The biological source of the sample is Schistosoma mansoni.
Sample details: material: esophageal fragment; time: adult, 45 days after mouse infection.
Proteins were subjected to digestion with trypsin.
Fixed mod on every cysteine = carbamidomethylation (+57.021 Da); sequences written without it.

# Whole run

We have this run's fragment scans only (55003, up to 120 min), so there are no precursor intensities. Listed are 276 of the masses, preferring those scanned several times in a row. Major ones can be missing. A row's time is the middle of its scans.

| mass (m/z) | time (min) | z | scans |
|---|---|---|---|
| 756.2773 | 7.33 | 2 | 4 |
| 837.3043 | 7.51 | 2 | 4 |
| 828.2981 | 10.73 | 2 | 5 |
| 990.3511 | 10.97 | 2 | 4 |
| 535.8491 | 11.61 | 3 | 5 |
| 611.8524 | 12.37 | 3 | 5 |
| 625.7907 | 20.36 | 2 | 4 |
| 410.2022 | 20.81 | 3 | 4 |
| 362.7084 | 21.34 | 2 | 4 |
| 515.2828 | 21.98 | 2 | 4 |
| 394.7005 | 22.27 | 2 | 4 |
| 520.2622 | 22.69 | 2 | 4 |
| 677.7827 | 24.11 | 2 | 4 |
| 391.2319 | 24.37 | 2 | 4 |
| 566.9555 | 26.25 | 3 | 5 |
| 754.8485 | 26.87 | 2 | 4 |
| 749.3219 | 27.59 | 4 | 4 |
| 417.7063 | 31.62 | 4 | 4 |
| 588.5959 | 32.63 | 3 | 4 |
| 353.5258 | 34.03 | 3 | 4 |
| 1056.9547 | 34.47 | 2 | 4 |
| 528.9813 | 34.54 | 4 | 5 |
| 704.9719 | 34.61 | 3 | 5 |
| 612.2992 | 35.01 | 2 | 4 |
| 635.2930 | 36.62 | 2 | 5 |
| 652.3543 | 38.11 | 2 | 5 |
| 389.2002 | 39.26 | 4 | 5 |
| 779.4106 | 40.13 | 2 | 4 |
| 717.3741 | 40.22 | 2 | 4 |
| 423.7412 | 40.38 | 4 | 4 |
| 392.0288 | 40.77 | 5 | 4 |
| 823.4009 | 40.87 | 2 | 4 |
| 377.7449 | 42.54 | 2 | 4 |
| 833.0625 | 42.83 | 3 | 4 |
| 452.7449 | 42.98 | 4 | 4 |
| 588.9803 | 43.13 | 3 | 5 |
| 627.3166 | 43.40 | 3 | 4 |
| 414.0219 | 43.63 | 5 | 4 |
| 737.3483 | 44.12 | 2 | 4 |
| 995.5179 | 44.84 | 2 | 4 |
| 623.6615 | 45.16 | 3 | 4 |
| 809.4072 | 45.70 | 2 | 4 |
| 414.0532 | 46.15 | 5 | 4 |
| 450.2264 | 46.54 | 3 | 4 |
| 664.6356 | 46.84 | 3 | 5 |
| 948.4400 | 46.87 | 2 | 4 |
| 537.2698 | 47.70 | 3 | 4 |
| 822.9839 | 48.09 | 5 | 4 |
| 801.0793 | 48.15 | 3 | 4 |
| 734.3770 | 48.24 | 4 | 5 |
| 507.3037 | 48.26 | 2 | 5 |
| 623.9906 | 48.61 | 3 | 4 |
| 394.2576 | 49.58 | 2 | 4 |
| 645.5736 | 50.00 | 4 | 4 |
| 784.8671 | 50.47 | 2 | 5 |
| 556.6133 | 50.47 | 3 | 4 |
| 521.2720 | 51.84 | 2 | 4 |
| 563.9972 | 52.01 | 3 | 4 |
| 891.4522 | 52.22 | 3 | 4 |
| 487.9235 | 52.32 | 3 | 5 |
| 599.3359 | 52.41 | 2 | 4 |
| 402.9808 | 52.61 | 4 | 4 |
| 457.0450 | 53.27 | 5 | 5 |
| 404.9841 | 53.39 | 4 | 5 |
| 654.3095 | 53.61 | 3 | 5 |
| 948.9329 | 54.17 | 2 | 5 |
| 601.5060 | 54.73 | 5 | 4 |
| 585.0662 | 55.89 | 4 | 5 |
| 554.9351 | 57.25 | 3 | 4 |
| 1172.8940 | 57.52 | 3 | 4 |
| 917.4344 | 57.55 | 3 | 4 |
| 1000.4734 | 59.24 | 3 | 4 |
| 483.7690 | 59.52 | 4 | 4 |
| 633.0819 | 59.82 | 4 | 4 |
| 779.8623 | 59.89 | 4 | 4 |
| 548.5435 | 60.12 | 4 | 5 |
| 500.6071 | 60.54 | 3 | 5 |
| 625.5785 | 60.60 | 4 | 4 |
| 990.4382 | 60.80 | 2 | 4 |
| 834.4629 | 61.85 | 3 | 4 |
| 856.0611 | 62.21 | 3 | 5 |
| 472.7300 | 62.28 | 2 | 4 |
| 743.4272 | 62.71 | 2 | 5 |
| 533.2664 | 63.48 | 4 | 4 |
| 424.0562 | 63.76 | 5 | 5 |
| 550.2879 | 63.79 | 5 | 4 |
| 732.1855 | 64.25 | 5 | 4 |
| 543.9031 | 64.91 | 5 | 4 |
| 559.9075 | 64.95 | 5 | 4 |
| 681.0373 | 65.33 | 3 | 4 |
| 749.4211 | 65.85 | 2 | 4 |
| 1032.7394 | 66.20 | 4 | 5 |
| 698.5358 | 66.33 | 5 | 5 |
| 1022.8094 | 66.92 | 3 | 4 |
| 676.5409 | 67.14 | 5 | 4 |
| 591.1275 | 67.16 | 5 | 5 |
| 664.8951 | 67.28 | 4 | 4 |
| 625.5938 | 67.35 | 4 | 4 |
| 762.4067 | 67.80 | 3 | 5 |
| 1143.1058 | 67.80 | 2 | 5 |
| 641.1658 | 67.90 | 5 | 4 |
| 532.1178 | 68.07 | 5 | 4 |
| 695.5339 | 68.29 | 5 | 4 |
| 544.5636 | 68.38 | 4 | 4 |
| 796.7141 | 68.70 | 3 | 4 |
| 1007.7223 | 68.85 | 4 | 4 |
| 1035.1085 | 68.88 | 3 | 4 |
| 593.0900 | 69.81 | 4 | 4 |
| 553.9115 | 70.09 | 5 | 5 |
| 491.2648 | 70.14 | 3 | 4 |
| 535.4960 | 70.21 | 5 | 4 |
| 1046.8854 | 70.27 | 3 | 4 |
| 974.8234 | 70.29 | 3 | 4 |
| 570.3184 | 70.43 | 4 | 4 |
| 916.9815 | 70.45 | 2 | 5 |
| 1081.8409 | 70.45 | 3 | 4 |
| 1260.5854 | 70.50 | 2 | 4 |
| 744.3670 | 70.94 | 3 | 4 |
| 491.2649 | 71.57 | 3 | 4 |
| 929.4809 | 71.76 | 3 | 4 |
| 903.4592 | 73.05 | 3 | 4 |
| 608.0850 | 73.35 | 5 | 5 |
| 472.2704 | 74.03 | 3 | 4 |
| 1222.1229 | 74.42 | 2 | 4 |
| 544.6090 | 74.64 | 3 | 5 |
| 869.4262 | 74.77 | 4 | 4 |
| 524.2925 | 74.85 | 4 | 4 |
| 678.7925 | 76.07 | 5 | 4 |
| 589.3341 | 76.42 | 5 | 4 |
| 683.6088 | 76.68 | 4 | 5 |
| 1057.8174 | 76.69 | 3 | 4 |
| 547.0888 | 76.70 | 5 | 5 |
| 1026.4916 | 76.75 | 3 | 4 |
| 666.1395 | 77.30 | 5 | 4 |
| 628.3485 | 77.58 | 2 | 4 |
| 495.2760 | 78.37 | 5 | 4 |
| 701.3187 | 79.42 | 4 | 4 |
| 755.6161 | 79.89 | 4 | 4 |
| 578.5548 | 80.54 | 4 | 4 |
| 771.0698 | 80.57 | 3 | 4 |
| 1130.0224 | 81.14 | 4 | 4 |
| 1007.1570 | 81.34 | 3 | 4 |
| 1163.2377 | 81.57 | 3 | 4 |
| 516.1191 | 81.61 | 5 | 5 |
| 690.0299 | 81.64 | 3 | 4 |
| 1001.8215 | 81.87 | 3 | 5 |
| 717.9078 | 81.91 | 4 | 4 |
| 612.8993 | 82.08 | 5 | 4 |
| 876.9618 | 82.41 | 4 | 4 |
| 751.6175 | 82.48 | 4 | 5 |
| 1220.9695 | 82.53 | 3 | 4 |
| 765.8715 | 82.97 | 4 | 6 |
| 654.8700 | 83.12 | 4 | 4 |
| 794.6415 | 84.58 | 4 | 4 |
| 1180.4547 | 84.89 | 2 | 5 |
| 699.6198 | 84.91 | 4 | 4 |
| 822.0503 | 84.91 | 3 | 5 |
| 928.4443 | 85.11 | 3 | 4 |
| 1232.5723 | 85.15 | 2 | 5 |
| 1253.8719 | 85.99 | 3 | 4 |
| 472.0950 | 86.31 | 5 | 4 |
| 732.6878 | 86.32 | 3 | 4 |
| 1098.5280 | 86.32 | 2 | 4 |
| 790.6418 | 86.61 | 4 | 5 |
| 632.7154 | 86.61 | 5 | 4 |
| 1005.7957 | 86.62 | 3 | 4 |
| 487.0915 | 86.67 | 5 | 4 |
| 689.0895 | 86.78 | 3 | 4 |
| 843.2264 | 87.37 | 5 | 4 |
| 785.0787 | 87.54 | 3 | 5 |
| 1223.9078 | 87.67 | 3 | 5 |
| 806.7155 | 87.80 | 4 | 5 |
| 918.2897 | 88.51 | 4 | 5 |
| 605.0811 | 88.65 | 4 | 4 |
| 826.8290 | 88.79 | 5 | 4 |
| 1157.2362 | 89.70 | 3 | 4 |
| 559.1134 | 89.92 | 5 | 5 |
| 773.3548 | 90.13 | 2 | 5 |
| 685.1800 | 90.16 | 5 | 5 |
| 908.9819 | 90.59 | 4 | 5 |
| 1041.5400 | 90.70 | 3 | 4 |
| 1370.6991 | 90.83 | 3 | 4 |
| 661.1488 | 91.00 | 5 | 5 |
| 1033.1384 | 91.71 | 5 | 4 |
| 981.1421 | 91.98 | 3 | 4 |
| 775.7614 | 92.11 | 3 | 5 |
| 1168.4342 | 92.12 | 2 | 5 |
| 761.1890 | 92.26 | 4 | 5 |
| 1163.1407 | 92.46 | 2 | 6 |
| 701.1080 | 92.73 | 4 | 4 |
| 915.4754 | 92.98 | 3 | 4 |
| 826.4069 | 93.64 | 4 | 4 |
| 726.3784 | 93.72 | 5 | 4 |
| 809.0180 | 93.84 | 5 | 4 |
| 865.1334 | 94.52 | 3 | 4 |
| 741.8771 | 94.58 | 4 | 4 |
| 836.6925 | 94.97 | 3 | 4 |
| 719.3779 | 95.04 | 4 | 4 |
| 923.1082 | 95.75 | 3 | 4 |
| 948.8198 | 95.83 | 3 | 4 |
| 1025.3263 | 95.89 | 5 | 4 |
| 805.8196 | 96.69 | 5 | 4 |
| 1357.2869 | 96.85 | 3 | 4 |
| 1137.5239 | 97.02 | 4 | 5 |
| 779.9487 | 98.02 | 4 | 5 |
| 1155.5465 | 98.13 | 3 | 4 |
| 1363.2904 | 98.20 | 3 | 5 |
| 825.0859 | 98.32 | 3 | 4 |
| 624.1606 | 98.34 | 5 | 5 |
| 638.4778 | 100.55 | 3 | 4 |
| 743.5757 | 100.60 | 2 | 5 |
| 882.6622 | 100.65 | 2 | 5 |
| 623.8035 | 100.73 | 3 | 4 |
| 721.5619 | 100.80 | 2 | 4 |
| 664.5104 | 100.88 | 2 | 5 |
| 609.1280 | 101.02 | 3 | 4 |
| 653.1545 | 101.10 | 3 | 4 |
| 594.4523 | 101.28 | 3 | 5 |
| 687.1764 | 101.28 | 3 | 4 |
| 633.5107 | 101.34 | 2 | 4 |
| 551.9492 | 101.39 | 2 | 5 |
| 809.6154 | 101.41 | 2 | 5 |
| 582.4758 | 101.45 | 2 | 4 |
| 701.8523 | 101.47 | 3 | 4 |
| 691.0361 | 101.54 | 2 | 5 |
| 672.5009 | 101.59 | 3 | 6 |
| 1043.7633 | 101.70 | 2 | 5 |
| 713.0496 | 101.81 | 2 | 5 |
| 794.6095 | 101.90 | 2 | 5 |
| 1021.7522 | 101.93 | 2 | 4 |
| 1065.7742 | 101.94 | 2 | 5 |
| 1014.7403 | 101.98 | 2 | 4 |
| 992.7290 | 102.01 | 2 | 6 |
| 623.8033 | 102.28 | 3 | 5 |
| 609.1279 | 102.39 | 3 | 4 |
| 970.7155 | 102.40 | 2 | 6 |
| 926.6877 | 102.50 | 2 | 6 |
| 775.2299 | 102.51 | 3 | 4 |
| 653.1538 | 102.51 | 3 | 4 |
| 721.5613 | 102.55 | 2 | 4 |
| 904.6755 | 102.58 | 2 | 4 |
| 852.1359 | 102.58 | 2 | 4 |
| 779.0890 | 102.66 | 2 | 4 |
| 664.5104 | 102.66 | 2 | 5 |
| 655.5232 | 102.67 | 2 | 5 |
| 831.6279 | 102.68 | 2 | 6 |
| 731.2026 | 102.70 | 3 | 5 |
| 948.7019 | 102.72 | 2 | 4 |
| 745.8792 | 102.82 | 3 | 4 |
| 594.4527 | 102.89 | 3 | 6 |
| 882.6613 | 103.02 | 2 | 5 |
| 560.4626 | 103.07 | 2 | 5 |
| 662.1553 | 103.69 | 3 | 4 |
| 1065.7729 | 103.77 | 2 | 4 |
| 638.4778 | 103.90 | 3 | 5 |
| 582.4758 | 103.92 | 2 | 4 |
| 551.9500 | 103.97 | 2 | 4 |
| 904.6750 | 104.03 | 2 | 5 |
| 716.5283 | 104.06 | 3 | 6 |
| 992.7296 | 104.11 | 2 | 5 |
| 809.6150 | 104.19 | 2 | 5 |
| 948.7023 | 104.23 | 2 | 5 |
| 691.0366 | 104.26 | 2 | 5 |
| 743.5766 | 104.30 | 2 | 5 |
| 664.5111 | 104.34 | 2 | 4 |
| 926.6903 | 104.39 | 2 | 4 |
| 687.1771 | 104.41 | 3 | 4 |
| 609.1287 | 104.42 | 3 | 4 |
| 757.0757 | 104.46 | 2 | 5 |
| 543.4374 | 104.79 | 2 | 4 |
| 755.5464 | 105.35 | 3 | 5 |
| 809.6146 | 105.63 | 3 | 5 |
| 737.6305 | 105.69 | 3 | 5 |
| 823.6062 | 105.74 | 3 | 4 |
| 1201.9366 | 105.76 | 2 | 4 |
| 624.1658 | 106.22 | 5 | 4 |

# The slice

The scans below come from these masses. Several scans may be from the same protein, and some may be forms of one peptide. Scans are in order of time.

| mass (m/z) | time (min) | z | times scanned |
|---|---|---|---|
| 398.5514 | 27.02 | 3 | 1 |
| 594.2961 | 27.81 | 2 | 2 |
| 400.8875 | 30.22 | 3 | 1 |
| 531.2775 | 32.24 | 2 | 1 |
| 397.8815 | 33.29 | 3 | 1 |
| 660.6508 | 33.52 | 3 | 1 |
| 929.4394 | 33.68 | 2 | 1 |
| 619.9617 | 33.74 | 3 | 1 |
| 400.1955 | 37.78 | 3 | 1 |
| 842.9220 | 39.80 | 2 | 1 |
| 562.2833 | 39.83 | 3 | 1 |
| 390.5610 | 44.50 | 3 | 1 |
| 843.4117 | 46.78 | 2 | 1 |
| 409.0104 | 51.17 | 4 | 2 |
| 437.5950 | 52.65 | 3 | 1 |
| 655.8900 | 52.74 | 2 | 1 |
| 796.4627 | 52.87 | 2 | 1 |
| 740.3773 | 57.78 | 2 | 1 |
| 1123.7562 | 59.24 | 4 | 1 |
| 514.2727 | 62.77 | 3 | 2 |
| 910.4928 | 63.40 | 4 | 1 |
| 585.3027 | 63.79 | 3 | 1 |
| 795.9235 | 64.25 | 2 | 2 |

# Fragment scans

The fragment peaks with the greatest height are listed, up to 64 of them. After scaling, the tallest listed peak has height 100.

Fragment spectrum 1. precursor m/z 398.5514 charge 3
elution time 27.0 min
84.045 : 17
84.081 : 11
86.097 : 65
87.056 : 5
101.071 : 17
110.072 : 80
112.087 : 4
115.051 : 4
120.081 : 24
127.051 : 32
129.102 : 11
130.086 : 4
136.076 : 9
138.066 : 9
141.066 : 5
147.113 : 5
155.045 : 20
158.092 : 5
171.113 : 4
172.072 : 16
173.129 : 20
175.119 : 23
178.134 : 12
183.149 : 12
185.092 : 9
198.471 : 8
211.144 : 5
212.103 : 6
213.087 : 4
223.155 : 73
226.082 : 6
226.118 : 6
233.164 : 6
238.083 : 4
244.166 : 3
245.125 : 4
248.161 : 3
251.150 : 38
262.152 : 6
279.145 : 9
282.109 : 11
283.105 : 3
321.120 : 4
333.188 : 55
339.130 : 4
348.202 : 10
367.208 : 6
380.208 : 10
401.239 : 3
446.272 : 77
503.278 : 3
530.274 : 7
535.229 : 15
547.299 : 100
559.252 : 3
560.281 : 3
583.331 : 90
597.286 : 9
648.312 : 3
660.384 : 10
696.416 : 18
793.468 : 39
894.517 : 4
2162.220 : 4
First choice: GNQTPLHIASR, very high, 99%
Fragment ions: {"imm. Q-17": 84.05, "imm. L/I": 86.10, "imm. N": 87.06, "imm. Q": 101.07, "imm. H": 110.07, "imm. R-17": 112.09, "b2-17": 155.05, "y1-17": 158.09, "b2": 172.07, "y1": 175.12, "internal PL-28": 183.15, "internal PL": 211.14, "internal LH-28": 223.16, "y2-17": 245.13, "internal LH": 251.15, "y2": 262.15, "b3-17": 283.11, "y3": 333.19, "internal PLH": 348.20, "y4": 446.27, "y9-17^2+": 503.28, "y5": 583.33, "y6": 696.42, "y7": 793.47, "y8": 894.52}

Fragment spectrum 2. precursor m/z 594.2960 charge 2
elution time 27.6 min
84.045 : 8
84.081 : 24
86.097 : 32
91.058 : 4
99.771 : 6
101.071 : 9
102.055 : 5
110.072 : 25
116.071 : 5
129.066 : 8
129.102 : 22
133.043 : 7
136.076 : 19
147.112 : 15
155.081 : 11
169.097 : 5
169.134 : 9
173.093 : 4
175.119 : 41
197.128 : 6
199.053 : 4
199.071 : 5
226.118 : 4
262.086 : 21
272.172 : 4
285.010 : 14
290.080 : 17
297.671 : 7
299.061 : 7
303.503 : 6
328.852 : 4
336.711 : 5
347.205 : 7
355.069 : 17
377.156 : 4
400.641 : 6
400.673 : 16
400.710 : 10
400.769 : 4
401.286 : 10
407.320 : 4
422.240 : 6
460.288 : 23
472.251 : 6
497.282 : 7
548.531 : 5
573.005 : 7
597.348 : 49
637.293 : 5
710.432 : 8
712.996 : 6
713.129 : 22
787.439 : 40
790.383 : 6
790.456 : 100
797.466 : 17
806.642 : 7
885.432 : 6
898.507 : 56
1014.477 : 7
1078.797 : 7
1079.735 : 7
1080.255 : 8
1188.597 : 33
First choice: CETSLHLATR, very high, 99%
Fragment ions: {"imm. E-18": 84.05, "imm. L/I": 86.10, "imm. E": 102.06, "imm. H": 110.07, "a1": 133.04, "y1": 175.12, "a2": 262.09, "b2": 290.08, "y3": 347.21, "y4": 460.29, "y5": 597.35, "y6": 710.43, "y7": 797.47, "y8": 898.51}

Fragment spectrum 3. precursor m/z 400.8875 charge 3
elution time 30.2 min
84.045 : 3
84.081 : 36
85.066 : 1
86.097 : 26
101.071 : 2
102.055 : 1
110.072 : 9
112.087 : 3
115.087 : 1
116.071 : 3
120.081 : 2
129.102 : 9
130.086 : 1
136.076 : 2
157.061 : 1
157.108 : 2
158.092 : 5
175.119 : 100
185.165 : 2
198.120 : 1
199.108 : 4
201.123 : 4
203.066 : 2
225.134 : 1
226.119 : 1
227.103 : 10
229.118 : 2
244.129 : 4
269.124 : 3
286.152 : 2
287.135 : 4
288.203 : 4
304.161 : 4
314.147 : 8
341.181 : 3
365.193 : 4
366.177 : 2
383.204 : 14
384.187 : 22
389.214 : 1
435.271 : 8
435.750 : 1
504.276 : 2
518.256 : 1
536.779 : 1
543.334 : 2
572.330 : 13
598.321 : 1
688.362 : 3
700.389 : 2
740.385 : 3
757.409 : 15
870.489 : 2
First choice: KSDIGQHFLR, high, 95%
Fragment ions: {"imm. Q-17": 84.05, "imm. K-17": 84.08, "imm. L/I": 86.10, "imm. Q": 101.07, "imm. H": 110.07, "imm. R-17": 112.09, "imm. F": 120.08, "y1-18": 157.11, "y1-17": 158.09, "y1": 175.12, "b2-17": 199.11, "internal DI-28": 201.12, "internal SD": 203.07, "internal DI": 229.12, "y2": 288.20, "y3": 435.27, "y7^2+": 435.75, "y9^2+": 536.78, "y4": 572.33, "y5": 700.39, "y6-17": 740.39, "y6": 757.41, "y7": 870.49}

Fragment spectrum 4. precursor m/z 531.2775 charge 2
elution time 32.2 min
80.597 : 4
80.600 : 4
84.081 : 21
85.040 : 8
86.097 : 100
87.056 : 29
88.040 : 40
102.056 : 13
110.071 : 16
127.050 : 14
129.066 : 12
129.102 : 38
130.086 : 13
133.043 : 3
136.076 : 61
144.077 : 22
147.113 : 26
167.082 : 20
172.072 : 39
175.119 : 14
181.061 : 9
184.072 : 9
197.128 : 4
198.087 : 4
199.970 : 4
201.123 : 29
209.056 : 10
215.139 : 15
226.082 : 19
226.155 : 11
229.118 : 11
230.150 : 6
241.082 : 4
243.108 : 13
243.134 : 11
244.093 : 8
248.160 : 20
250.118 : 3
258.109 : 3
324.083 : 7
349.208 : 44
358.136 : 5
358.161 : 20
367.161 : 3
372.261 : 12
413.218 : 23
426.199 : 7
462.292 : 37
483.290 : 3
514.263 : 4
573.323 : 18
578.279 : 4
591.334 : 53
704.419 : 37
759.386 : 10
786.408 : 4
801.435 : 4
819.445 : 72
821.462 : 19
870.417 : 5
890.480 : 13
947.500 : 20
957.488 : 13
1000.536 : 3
First choice: NGADLEITTK, very high, 99%
Fragment ions: {"imm. K-17": 84.08, "imm. L/I": 86.10, "a1": 87.06, "imm. D": 88.04, "imm. E": 102.06, "internal GA": 129.07, "y1-18": 129.10, "y1-17": 130.09, "a2": 144.08, "y1": 147.11, "b2": 172.07, "internal IT-18": 197.13, "internal DL-28": 201.12, "internal IT": 215.14, "b3-17": 226.08, "internal DL": 229.12, "y2-18": 230.15, "b3": 243.11, "internal LE": 243.13, "internal GAD": 244.09, "y2": 248.16, "y3": 349.21, "b4": 358.14, "internal DLE": 358.16, "y4": 462.29, "y5-18": 573.32, "y5": 591.33, "y6": 704.42, "y7-18": 801.44, "y7": 819.45, "y8": 890.48, "y9": 947.50}

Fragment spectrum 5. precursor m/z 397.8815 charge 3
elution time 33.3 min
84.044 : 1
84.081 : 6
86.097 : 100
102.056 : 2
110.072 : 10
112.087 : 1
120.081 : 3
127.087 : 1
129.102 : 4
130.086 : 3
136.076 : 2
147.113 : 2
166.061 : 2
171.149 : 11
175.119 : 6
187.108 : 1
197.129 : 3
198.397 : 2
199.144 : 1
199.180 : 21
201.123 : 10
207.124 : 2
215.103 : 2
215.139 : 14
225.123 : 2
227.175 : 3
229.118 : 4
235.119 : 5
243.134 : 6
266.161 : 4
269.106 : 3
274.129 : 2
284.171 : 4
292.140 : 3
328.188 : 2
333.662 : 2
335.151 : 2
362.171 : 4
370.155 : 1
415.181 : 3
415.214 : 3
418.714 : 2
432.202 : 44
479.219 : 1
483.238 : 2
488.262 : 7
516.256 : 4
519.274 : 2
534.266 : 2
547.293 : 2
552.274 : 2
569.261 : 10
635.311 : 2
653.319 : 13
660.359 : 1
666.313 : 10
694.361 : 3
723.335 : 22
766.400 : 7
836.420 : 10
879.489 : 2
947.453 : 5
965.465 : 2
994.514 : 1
First choice: IIELGPHPCR, very high, 99%
Fragment ions: {"imm. E-18": 84.04, "imm. L/I": 86.10, "imm. E": 102.06, "imm. H": 110.07, "imm. R-17": 112.09, "y1": 175.12, "a2": 199.18, "internal PH-28": 207.12, "internal IE-28": 215.14, "internal IE-18": 225.12, "b2": 227.18, "internal PH": 235.12, "internal IE": 243.13, "internal GPH": 292.14, "y5^2+": 333.66, "y2": 335.15, "y6^2+": 362.17, "y3-17": 415.18, "y7^2+": 418.71, "y3": 432.20, "y8^2+": 483.24, "y4": 569.26, "y5": 666.31, "y6": 723.34, "y7": 836.42, "y8-18": 947.45, "y8": 965.47}

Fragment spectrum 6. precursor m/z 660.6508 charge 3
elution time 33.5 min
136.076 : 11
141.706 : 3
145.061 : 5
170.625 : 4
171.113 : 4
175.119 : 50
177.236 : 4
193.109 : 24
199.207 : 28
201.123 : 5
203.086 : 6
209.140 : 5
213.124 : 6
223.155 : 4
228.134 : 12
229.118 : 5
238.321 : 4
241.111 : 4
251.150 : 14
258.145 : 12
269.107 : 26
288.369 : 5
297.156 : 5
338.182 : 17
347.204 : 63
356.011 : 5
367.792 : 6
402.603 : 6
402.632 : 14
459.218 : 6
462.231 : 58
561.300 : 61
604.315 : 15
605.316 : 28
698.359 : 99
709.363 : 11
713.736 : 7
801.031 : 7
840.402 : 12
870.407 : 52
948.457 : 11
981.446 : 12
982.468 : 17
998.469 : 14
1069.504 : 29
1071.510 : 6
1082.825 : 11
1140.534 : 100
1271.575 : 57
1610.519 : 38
First choice: SGLNSLHMAAQGDHVDTAR, very high, 99%
Fragment ions: {"b2": 145.06, "internal GL": 171.11, "y1": 175.12, "internal SL": 201.12, "internal MA": 203.09, "internal LH-28": 223.16, "internal LN": 228.13, "internal HM-28": 241.11, "internal LH": 251.15, "b3": 258.15, "internal HM": 269.11, "internal SLH": 338.18, "y3": 347.20, "b5": 459.22, "y4": 462.23, "y5": 561.30, "y6": 698.36, "b7": 709.36, "b8": 840.40, "y8": 870.41, "y9-17": 981.45, "y9": 998.47, "y10": 1069.50, "y11": 1140.53, "y12": 1271.58}

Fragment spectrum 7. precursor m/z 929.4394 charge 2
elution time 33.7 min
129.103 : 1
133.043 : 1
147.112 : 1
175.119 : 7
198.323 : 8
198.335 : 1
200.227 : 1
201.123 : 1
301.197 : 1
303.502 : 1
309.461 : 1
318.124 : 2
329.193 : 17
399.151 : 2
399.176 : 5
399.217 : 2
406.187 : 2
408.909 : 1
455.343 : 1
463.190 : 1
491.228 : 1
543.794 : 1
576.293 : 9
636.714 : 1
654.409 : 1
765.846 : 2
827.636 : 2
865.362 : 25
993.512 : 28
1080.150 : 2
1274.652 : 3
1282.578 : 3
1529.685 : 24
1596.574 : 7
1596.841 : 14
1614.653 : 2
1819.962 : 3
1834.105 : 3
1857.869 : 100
First choice: TARPPQLNDCEGLACR, high, 90%
Fragment ions: {"imm. C(cam)": 133.04, "y1": 175.12, "a3": 301.20, "y2-17": 318.12, "b3": 329.19, "y3": 406.19, "y5": 576.29, "y7": 865.36, "b9": 993.51, "b11": 1282.58, "y13": 1529.69, "parent": 1857.87}

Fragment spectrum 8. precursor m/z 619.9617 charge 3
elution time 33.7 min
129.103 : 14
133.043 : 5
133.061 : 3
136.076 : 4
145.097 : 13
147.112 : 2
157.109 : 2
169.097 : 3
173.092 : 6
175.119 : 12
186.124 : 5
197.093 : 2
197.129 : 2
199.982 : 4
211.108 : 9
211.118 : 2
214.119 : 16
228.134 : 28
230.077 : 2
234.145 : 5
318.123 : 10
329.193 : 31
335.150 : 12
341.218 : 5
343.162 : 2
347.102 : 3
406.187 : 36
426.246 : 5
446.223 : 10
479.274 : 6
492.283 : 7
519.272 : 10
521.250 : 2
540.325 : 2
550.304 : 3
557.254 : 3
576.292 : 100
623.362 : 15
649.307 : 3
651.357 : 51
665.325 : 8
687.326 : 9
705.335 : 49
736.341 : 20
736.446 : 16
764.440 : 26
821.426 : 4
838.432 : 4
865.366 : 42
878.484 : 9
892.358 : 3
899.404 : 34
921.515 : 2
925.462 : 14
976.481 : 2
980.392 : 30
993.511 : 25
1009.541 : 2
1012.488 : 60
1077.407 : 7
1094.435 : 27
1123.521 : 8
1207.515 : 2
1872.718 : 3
Same neutral mass as scan 7, at another charge and at about the same time. Shared peaks include scan 7's b3, b9, y1, y3, y5 and y7.
First choice: TARPPQLNDCEGLACR, very high, 99%
Fragment ions: {"imm. C(cam)": 133.04, "a2": 145.10, "y1-18": 157.11, "b2": 173.09, "y1": 175.12, "internal ND": 230.08, "y2-17": 318.12, "b3": 329.19, "y2": 335.15, "internal LND": 343.16, "internal CEG": 347.10, "y3": 406.19, "b4": 426.25, "internal RPPQ": 479.27, "y4": 519.27, "y5": 576.29, "a6": 623.36, "b6": 651.36, "internal PPQLND": 665.33, "y6-18": 687.33, "y6": 705.34, "a7": 736.45, "b7": 764.44, "y7": 865.37, "b8": 878.48, "b9-17": 976.48, "y8": 980.39, "b9": 993.51, "y9-17": 1077.41, "y9": 1094.44, "y10": 1207.52}
Probably co-isolated: VQLYSQSVCR, charge 2, m/z 620.31; its peaks: b2 228.13, b3 341.22, y4 521.25, y5 649.31, y6 736.34, y7 899.40, y8 1012.49

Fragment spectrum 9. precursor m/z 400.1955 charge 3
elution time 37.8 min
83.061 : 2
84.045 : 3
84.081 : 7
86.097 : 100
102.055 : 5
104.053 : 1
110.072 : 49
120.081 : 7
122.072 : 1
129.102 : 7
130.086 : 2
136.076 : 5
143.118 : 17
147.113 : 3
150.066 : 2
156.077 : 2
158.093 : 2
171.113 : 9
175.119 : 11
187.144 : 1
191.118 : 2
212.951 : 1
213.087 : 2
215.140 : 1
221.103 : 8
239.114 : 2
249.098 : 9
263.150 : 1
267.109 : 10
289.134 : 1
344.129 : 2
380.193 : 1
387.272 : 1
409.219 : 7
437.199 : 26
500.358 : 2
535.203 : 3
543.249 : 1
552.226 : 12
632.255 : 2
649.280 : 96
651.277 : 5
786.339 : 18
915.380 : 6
First choice: LGLEHPDMMR, very high, 99%
Fragment ions: {"imm. E-18": 84.05, "imm. L/I": 86.10, "imm. E": 102.06, "imm. M": 104.05, "imm. H": 110.07, "a2": 143.12, "y1-17": 158.09, "b2": 171.11, "y1": 175.12, "internal PD": 213.09, "internal EH-28": 239.11, "internal EH-18": 249.10, "internal EH": 267.11, "y2-17": 289.13, "internal PDM": 344.13, "internal LEH": 380.19, "y3": 437.20, "y4-17": 535.20, "y9^2+": 543.25, "y4": 552.23, "y5-17": 632.26, "y5": 649.28, "y6": 786.34, "y7": 915.38}

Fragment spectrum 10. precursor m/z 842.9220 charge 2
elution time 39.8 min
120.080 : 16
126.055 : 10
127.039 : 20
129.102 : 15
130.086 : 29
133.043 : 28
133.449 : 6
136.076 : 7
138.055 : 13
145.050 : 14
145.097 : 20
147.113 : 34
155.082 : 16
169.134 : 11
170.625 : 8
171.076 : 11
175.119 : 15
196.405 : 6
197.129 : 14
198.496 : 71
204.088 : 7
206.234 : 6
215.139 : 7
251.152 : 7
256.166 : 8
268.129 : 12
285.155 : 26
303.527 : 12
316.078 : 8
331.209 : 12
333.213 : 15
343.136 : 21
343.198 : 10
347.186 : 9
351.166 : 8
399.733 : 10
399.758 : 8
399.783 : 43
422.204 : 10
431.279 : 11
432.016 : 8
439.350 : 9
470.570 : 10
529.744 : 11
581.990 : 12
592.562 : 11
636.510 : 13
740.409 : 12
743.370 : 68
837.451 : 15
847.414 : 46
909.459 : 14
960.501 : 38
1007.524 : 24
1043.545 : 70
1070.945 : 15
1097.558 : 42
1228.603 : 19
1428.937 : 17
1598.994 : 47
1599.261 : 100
First choice: NGLTAMHLAAQEDSVK, very high, 99%
Fragment ions: {"y1-18": 129.10, "y1-17": 130.09, "y1": 147.11, "internal LAA": 256.17, "b3-17": 268.13, "b3": 285.16, "y3": 333.21, "internal GLTA": 343.20, "y8": 847.41, "b9": 909.46, "y9": 960.50, "y10": 1097.56, "y11": 1228.60}

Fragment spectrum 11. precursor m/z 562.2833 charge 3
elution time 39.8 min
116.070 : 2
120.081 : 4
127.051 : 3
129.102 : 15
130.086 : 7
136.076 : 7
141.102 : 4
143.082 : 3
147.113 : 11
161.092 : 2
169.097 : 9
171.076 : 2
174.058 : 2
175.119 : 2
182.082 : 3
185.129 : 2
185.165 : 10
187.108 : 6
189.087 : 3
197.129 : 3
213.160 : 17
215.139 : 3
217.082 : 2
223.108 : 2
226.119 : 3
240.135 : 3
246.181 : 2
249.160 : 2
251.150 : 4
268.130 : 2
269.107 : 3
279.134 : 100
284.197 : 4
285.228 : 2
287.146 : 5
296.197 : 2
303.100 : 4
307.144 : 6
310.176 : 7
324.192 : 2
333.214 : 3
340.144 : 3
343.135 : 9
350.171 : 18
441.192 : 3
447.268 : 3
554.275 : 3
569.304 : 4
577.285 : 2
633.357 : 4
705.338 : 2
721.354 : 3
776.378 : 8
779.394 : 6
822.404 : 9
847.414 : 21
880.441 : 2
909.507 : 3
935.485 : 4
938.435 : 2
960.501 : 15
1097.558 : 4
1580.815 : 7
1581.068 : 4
Same neutral mass as scan 10, in a different charge state and at about the same time. The peaks in common include scan 10's y1, y3, y8, y9 and y10.
First choice: NGLTAMHLAAQEDSVK, very high, 99%
Fragment ions: {"y1-18": 129.10, "y1-17": 130.09, "y1": 147.11, "y2": 246.18, "b3-17": 268.13, "y3": 333.21, "y5": 577.29, "y6": 705.34, "y7": 776.38, "y8": 847.41, "y9": 960.50, "y10": 1097.56}

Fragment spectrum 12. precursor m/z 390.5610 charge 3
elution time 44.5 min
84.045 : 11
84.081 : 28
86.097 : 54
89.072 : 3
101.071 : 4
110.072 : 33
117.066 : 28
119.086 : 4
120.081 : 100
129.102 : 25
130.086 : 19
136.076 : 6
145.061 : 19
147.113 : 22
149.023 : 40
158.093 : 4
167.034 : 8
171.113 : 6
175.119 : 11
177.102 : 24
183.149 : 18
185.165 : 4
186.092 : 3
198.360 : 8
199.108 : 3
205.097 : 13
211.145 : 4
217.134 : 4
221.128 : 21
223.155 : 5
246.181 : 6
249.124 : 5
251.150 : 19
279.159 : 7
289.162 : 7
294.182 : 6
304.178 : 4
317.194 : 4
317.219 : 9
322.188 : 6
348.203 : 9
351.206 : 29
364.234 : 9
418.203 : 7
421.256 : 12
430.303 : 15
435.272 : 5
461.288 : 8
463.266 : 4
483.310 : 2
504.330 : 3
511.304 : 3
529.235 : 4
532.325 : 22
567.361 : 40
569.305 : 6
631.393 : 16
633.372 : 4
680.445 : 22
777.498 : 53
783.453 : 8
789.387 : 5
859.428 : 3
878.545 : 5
First choice: SGFTPLHLAVK, very high, 99%
Fragment ions: {"imm. K-17": 84.08, "imm. L/I": 86.10, "imm. H": 110.07, "a2": 117.07, "imm. F": 120.08, "y1-18": 129.10, "y1-17": 130.09, "b2": 145.06, "y1": 147.11, "internal AV": 171.11, "internal GF-28": 177.10, "internal PL-28": 183.15, "internal TP": 199.11, "internal GF": 205.10, "internal PL": 211.15, "internal FT-28": 221.13, "internal LH-28": 223.16, "y2": 246.18, "internal FT": 249.12, "internal LH": 251.15, "y3": 317.22, "internal HLA": 322.19, "internal PLH": 348.20, "internal LHL": 364.23, "internal HLAV": 421.26, "y4": 430.30, "internal LHLA": 435.27, "internal PLHL": 461.29, "internal PLHLA": 532.33, "y5": 567.36, "internal PLHLAV": 631.39, "y6": 680.45, "y7": 777.50, "y8": 878.55}

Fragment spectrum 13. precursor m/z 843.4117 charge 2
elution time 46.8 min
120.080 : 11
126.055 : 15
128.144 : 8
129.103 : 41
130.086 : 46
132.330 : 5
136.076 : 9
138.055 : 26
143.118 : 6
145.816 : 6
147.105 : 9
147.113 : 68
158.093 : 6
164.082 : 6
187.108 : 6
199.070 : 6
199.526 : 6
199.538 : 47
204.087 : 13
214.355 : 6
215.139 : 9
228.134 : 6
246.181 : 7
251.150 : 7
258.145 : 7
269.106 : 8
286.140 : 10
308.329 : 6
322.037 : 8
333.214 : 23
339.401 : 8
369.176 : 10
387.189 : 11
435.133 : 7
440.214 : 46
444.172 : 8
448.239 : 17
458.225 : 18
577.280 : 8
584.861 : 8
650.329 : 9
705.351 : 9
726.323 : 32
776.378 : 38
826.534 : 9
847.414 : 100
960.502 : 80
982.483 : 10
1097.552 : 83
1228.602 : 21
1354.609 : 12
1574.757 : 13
Relative to scan 10, the neutral mass is about 0.98 Da heavier. The peaks in common include that scan's y1, y3, y8, y9, y10 and y11. Moved by the same mass: that scan's b3 to 286.14.
First choice: N(deam)GLTAMHLAAQEDSVK, very high, 98%
Fragment ions: {"y1-18": 129.10, "y1-17": 130.09, "y1": 147.11, "internal SV": 187.11, "internal LT": 215.14, "y2": 246.18, "internal HL": 251.15, "a3": 258.15, "internal MH": 269.11, "b3": 286.14, "y3": 333.21, "b4-18": 369.18, "b4": 387.19, "b5-18": 440.21, "internal AQED": 444.17, "y4": 448.24, "b5": 458.23, "y5": 577.28, "y12^2+": 650.33, "b7": 726.32, "y7": 776.38, "y8": 847.41, "y9": 960.50, "y10": 1097.55, "y11": 1228.60}

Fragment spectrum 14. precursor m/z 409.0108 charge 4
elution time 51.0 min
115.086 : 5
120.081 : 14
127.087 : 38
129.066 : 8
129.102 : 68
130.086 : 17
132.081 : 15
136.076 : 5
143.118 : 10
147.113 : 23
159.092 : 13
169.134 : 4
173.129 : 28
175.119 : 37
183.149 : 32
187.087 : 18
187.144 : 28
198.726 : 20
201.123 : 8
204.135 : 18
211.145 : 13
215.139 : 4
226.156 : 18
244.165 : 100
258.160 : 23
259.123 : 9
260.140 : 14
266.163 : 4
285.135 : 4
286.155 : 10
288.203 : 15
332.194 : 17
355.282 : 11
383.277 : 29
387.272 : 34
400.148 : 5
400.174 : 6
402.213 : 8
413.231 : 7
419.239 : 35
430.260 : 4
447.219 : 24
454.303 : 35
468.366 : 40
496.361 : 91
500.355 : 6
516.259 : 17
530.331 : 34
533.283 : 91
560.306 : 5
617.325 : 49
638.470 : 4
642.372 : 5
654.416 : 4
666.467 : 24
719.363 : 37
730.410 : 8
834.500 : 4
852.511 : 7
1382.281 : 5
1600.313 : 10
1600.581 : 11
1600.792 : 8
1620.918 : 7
First choice: KFHKPITLTIPLPK, high, 90%
Fragment ions: {"imm. F": 120.08, "y1-18": 129.10, "y1-17": 130.09, "y1": 147.11, "y2-18": 226.16, "y2": 244.17, "b2-18": 258.16, "b3": 413.23, "y4": 454.30, "b7-18": 834.50, "b7": 852.51}

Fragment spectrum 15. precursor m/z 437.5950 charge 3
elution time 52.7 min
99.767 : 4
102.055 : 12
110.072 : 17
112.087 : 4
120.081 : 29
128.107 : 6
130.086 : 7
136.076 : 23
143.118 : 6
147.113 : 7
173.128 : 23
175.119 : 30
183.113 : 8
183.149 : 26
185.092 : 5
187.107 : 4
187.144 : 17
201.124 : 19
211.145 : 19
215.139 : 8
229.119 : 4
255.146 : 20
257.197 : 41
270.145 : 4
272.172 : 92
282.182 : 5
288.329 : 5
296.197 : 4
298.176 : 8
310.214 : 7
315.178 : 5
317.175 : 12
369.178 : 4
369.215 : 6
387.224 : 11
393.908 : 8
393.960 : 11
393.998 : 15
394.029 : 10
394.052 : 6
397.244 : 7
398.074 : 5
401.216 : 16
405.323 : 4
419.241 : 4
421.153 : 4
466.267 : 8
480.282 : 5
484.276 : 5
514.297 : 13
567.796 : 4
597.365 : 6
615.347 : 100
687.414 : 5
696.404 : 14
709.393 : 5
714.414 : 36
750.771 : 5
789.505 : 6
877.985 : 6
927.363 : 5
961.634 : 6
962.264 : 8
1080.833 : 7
First choice: VTVSPIVTLEPR, very high, 99%
Fragment ions: {"imm. E": 102.06, "imm. R-17": 112.09, "a2": 173.13, "y1": 175.12, "b2-18": 183.11, "internal PI-28": 183.15, "internal SP": 185.09, "internal VS": 187.11, "internal TL-28": 187.14, "b2": 201.12, "internal PI": 211.15, "internal TL": 215.14, "y2-17": 255.15, "y2": 272.17, "b3-18": 282.18, "internal SPI": 298.18, "internal PIV": 310.21, "b4-18": 369.22, "b4": 387.22, "internal VSPI": 397.24, "y3": 401.22, "b5-18": 466.27, "b5": 484.28, "y4": 514.30, "b6": 597.37, "y5": 615.35, "y6-18": 696.40, "y6": 714.41}

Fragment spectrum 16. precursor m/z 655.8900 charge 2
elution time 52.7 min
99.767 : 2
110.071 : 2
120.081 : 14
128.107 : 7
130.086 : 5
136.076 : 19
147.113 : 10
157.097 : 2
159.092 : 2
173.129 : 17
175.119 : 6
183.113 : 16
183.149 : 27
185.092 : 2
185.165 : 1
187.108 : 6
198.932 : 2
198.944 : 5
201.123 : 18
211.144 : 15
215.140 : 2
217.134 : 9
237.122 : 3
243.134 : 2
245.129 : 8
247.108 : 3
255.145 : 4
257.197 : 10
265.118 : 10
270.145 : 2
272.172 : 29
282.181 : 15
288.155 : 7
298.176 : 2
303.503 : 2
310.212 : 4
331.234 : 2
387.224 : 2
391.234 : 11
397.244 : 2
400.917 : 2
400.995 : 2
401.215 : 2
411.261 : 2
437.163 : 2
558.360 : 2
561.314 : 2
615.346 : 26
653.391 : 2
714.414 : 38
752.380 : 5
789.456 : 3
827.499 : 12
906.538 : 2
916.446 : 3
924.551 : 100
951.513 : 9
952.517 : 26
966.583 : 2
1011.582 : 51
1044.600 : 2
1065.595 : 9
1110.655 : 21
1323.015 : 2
The same neutral mass as scan 15, in a different charge state and at about the same time. Shared peaks include that scan's b2, b4, y1, y2, y3, y5 and y6.
First choice: VTVSPIVTLEPR, very high, 99%
Fragment ions: {"internal SP-28": 157.10, "a2": 173.13, "y1": 175.12, "b2-18": 183.11, "internal PI-28": 183.15, "internal SP": 185.09, "internal VS": 187.11, "b2": 201.12, "internal PI": 211.14, "internal TL": 215.14, "internal LE": 243.13, "y2-17": 255.15, "internal TVS-18": 270.15, "y2": 272.17, "b3-18": 282.18, "internal TVS": 288.16, "internal SPI": 298.18, "internal PIV": 310.21, "b4": 387.22, "internal VSPI": 397.24, "y3": 401.22, "internal PIVT": 411.26, "y5": 615.35, "internal PIVTLE": 653.39, "y6": 714.41, "y7": 827.50, "y8-18": 906.54, "y8": 924.55, "y9": 1011.58, "y10": 1110.66}

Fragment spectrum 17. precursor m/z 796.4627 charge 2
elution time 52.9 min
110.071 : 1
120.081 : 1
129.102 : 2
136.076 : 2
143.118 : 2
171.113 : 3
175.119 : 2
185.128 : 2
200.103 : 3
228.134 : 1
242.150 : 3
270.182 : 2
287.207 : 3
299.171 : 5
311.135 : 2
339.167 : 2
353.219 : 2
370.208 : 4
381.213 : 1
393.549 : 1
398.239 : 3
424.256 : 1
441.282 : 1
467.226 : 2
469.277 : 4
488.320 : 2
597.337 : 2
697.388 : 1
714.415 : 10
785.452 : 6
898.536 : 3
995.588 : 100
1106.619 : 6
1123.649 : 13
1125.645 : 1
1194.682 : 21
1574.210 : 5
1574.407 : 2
First choice: VGLQAQPIAPELVTR, very high, 99%
Fragment ions: {"a2": 129.10, "internal GL-28": 143.12, "internal GL": 171.11, "y1": 175.12, "internal IA": 185.13, "internal QA": 200.10, "internal LQ": 242.15, "b3": 270.18, "internal GLQ": 299.17, "internal GLQA": 370.21, "b4-17": 381.21, "b4": 398.24, "a5": 441.28, "b5": 469.28, "y4": 488.32, "b6": 597.34, "y6-17": 697.39, "y6": 714.42, "y7": 785.45, "y8": 898.54, "y9": 995.59, "y10-17": 1106.62, "y10": 1123.65, "y11": 1194.68}

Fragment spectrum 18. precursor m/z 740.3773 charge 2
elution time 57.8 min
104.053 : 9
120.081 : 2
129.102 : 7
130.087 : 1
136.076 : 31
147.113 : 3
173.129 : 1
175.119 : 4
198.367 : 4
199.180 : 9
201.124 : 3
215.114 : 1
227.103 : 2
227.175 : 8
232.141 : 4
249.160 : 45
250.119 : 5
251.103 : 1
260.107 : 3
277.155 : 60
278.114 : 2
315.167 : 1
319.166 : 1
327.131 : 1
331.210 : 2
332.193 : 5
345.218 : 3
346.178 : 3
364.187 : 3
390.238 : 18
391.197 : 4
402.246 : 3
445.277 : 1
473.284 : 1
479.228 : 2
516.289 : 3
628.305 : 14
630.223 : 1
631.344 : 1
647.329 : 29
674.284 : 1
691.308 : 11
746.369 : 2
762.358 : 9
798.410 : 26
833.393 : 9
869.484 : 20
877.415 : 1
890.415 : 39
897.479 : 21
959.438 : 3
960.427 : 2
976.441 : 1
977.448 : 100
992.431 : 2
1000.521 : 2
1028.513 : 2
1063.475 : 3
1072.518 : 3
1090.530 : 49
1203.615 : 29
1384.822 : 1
First choice: YLLLSGADMNAVGR, high, 90%
Fragment ions: {"imm. M": 104.05, "imm. Y": 136.08, "internal LS-28": 173.13, "y1": 175.12, "internal LL-28": 199.18, "internal LS": 201.12, "y2-17": 215.11, "internal LL": 227.18, "y2": 232.14, "a2": 249.16, "b2": 277.16, "y3": 331.21, "b3": 390.24, "y4": 402.25, "y5": 516.29, "y6": 647.33, "y7": 762.36, "y8": 833.39, "y9": 890.42, "y10-18": 959.44, "y10-17": 960.43, "y10": 977.45, "y11-18": 1072.52, "y11": 1090.53, "y12": 1203.62}

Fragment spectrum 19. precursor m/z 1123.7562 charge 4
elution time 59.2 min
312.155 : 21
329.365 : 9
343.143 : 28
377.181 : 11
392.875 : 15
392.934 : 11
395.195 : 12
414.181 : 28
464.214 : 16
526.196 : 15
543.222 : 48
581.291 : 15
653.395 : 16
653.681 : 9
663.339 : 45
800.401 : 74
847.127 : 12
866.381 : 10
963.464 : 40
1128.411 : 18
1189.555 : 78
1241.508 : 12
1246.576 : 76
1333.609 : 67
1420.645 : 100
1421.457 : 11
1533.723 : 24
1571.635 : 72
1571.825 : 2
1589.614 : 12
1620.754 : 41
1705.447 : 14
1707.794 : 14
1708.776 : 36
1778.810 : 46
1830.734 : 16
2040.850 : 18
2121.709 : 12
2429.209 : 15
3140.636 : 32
First choice: QVTTCVESWEHENTDELPMNAELASSISSGPEYHNSSLSR, high, 90%
Fragment ions: {"b3-17": 312.16, "internal PMN": 343.14, "internal PMNA": 414.18, "internal PMNAE": 543.22, "y6": 663.34, "y7": 800.40, "y8": 963.46, "y10": 1189.56, "y11": 1246.58, "y12": 1333.61, "y13": 1420.65, "y14": 1533.72, "y15": 1620.75, "y16": 1707.79, "y17": 1778.81, "b17-18": 2040.85}

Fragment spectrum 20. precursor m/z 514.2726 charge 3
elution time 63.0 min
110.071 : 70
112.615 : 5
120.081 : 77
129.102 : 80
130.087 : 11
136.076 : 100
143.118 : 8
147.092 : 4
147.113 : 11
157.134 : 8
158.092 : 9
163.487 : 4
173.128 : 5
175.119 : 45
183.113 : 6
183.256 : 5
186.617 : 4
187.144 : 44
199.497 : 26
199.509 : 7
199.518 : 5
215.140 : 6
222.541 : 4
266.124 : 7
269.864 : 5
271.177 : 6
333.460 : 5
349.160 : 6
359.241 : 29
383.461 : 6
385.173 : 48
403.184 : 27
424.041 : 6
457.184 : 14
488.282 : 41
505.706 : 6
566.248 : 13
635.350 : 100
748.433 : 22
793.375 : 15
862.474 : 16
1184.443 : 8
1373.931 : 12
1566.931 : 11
First choice: HQHYLNIFEALR, very high, 99%
Fragment ions: {"imm. H": 110.07, "imm. F": 120.08, "imm. Y": 136.08, "y1-17": 158.09, "y1": 175.12, "b2": 266.12, "y2-17": 271.18, "y3": 359.24, "b3-18": 385.17, "b3": 403.18, "y4": 488.28, "b4": 566.25, "y5": 635.35, "y6": 748.43, "b6": 793.38, "y7": 862.47}

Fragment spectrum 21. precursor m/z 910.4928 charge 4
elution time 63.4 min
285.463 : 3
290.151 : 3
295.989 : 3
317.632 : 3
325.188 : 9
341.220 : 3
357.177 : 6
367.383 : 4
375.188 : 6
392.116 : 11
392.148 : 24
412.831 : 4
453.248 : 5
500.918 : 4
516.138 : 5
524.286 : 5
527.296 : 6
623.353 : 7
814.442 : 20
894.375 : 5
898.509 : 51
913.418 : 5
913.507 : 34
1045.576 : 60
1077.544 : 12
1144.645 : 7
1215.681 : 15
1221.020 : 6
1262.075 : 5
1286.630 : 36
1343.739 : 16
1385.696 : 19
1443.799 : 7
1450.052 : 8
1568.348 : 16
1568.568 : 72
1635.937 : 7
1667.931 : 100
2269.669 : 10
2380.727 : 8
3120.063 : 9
First choice: IRQESSLVGSDGGVLSSTVVPQVQAVFPEGALQKR, high, 90%
Fragment ions: {"internal VPQ": 325.19, "internal SSTV": 375.19, "internal PQVQ": 453.25, "b4": 527.30, "internal PQVQAV": 623.35, "b7": 814.44, "y8": 898.51, "b8": 913.51, "y9": 1045.58, "y10": 1144.65, "y11": 1215.68, "b13": 1286.63, "y12": 1343.74, "b14": 1385.70, "y15": 1667.93}

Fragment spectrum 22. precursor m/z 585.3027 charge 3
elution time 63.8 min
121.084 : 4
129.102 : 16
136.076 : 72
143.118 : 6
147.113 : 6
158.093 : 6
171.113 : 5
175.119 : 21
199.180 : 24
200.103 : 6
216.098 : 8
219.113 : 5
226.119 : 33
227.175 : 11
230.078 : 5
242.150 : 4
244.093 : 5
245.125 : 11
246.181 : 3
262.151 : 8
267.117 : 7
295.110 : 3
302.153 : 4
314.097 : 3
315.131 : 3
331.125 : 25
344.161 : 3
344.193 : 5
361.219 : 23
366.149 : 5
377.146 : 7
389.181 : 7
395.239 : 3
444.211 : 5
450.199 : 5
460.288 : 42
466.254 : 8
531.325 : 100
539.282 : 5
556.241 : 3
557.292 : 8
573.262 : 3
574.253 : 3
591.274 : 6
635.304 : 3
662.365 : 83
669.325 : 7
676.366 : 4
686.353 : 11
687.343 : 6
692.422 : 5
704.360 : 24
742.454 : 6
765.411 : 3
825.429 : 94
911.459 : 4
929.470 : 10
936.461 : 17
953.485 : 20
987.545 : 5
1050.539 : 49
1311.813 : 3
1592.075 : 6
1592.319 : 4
First choice: ILTNDFPQYMAVVSR, very high, 99%
Fragment ions: {"imm. Y": 136.08, "internal AV-28": 143.12, "y1-17": 158.09, "internal AV": 171.11, "y1": 175.12, "a2": 199.18, "internal TN": 216.10, "internal PQ": 226.12, "b2": 227.18, "internal ND": 230.08, "y2-17": 245.13, "y2": 262.15, "internal YM-28": 267.12, "internal YM": 295.11, "internal MAV": 302.15, "internal TND": 331.13, "y3-17": 344.19, "y3": 361.22, "internal YMA": 366.15, "internal NDF": 377.15, "internal PQY": 389.18, "internal LTND": 444.21, "y4": 460.29, "y5": 531.33, "b5-18": 539.28, "b5": 557.29, "y6": 662.37, "a6": 676.37, "b6-18": 686.35, "b6": 704.36, "y7": 825.43, "b8-18": 911.46, "b8": 929.47, "y8-17": 936.46, "y8": 953.49, "y9": 1050.54}

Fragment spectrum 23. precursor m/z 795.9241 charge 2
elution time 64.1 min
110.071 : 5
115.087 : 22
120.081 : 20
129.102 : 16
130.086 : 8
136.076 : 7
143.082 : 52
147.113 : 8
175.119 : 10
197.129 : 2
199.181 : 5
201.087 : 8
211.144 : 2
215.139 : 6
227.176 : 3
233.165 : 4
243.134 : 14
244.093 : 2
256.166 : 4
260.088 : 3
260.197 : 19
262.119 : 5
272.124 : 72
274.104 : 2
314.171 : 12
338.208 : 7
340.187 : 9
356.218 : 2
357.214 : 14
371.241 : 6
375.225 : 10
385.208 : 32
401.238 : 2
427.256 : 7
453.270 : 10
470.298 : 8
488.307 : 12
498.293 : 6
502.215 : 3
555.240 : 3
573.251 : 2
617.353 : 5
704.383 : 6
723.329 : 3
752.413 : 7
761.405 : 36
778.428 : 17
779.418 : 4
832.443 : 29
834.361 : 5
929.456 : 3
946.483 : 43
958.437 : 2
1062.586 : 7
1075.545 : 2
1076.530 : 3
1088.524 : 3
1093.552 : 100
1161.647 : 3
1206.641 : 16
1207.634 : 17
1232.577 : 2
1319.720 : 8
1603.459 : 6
First choice: AAELLFNAGSELDLK, very high, 99%
Fragment ions: {"a2": 115.09, "imm. F": 120.08, "y1-18": 129.10, "y1-17": 130.09, "b2": 143.08, "y1": 147.11, "internal LL-28": 199.18, "internal AE": 201.09, "internal EL-28": 215.14, "internal LL": 227.18, "internal EL": 243.13, "y2": 260.20, "internal FN": 262.12, "b3": 272.12, "internal GSE": 274.10, "internal AEL": 314.17, "internal ELL-18": 338.21, "internal ELL": 356.22, "y3-18": 357.21, "y3": 375.23, "b4": 385.21, "internal AELL": 427.26, "y4-18": 470.30, "y4": 488.31, "b5": 498.29, "y5": 617.35, "y6": 704.38, "y7": 761.41, "y8": 832.44, "y9-17": 929.46, "y9": 946.48, "y10-18": 1075.55, "y10-17": 1076.53, "y10": 1093.55, "y11": 1206.64, "y12": 1319.72}

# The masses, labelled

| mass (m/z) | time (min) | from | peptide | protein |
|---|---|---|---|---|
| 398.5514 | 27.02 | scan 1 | GNQTPLHIASR | Putative ankyrin 2,3/unc44 (A0A3Q0KP19) |
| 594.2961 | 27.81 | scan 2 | CETSLHLATR | Putative ankyrin 2,3/unc44 (A0A3Q0KP19) |
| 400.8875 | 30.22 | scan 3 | KSDIGQHFLR | Putative ankyrin 2,3/unc44 (A0A3Q0KP19) |
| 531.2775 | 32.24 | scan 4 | NGADLEITTK | Putative ankyrin 2,3/unc44 (A0A3Q0KP19) |
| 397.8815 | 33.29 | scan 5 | IIELGPHPCR | Putative ankyrin 2,3/unc44 (A0A3Q0KP19) |
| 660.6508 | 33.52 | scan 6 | SGLNSLHMAAQGDHVDTAR | Putative ankyrin 2,3/unc44 (A0A3Q0KP19) |
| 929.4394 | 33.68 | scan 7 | TARPPQLNDCEGLACR | Putative ankyrin 2,3/unc44 (A0A3Q0KP19) |
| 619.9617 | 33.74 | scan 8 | TARPPQLNDCEGLACR | Putative ankyrin 2,3/unc44 (A0A3Q0KP19) |
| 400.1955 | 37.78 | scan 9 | LGLEHPDMMR | Putative ankyrin 2,3/unc44 (A0A3Q0KP19) |
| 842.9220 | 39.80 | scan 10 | NGLTAMHLAAQEDSVK | Putative ankyrin 2,3/unc44 (A0A3Q0KP19) |
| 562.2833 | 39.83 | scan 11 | NGLTAMHLAAQEDSVK | Putative ankyrin 2,3/unc44 (A0A3Q0KP19) |
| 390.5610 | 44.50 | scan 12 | SGFTPLHLAVK | Putative ankyrin 2,3/unc44 (A0A3Q0KP19) |
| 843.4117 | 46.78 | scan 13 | N(deam)GLTAMHLAAQEDSVK | Putative ankyrin 2,3/unc44 (A0A3Q0KP19) |
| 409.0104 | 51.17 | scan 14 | KFHKPITLTIPLPK | Putative ankyrin 2,3/unc44 (A0A3Q0KP19) |
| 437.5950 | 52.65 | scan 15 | VTVSPIVTLEPR | Putative ankyrin 2,3/unc44 (A0A3Q0KP19) |
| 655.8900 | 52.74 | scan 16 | VTVSPIVTLEPR | Putative ankyrin 2,3/unc44 (A0A3Q0KP19) |
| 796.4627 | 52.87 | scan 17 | VGLQAQPIAPELVTR | Putative ankyrin 2,3/unc44 (A0A3Q0KP19) |
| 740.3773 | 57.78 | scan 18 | YLLLSGADMNAVGR | Putative ankyrin 2,3/unc44 (A0A3Q0KP19) |
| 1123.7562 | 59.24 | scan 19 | QVTTCVESWEHENTDELPMNAELASSISSGPEYHNSSLSR | Putative ankyrin 2,3/unc44 (A0A3Q0KP19) |
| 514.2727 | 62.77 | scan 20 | HQHYLNIFEALR | Putative ankyrin 2,3/unc44 (A0A3Q0KP19) |
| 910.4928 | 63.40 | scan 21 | IRQESSLVGSDGGVLSSTVVPQVQAVFPEGALQKR | Putative ankyrin 2,3/unc44 (A0A3Q0KP19) |
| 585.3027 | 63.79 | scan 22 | ILTNDFPQYMAVVSR | Putative ankyrin 2,3/unc44 (A0A3Q0KP19) |
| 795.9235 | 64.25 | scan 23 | AAELLFNAGSELDLK | Putative ankyrin 2,3/unc44 (A0A3Q0KP19) |

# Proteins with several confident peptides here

- Scans 1, 2, 3, 4, 5, 6, 7, 8, 9, 10, 11, 12, 13, 14, 15, 16, 17, 18, 19, 20, 21, 22 and 23: 19 peptides of Putative ankyrin 2,3/unc44 (A0A3Q0KP19). These scans cover residues 21-30, 317-335, 450-459, 482-492, 538-558, 567-580, 701-731, 810-861, 870-879, 1094-1119, 1189-1238, 1241-1255, 1261-1272 and 1275-1288 of its 2201 residues.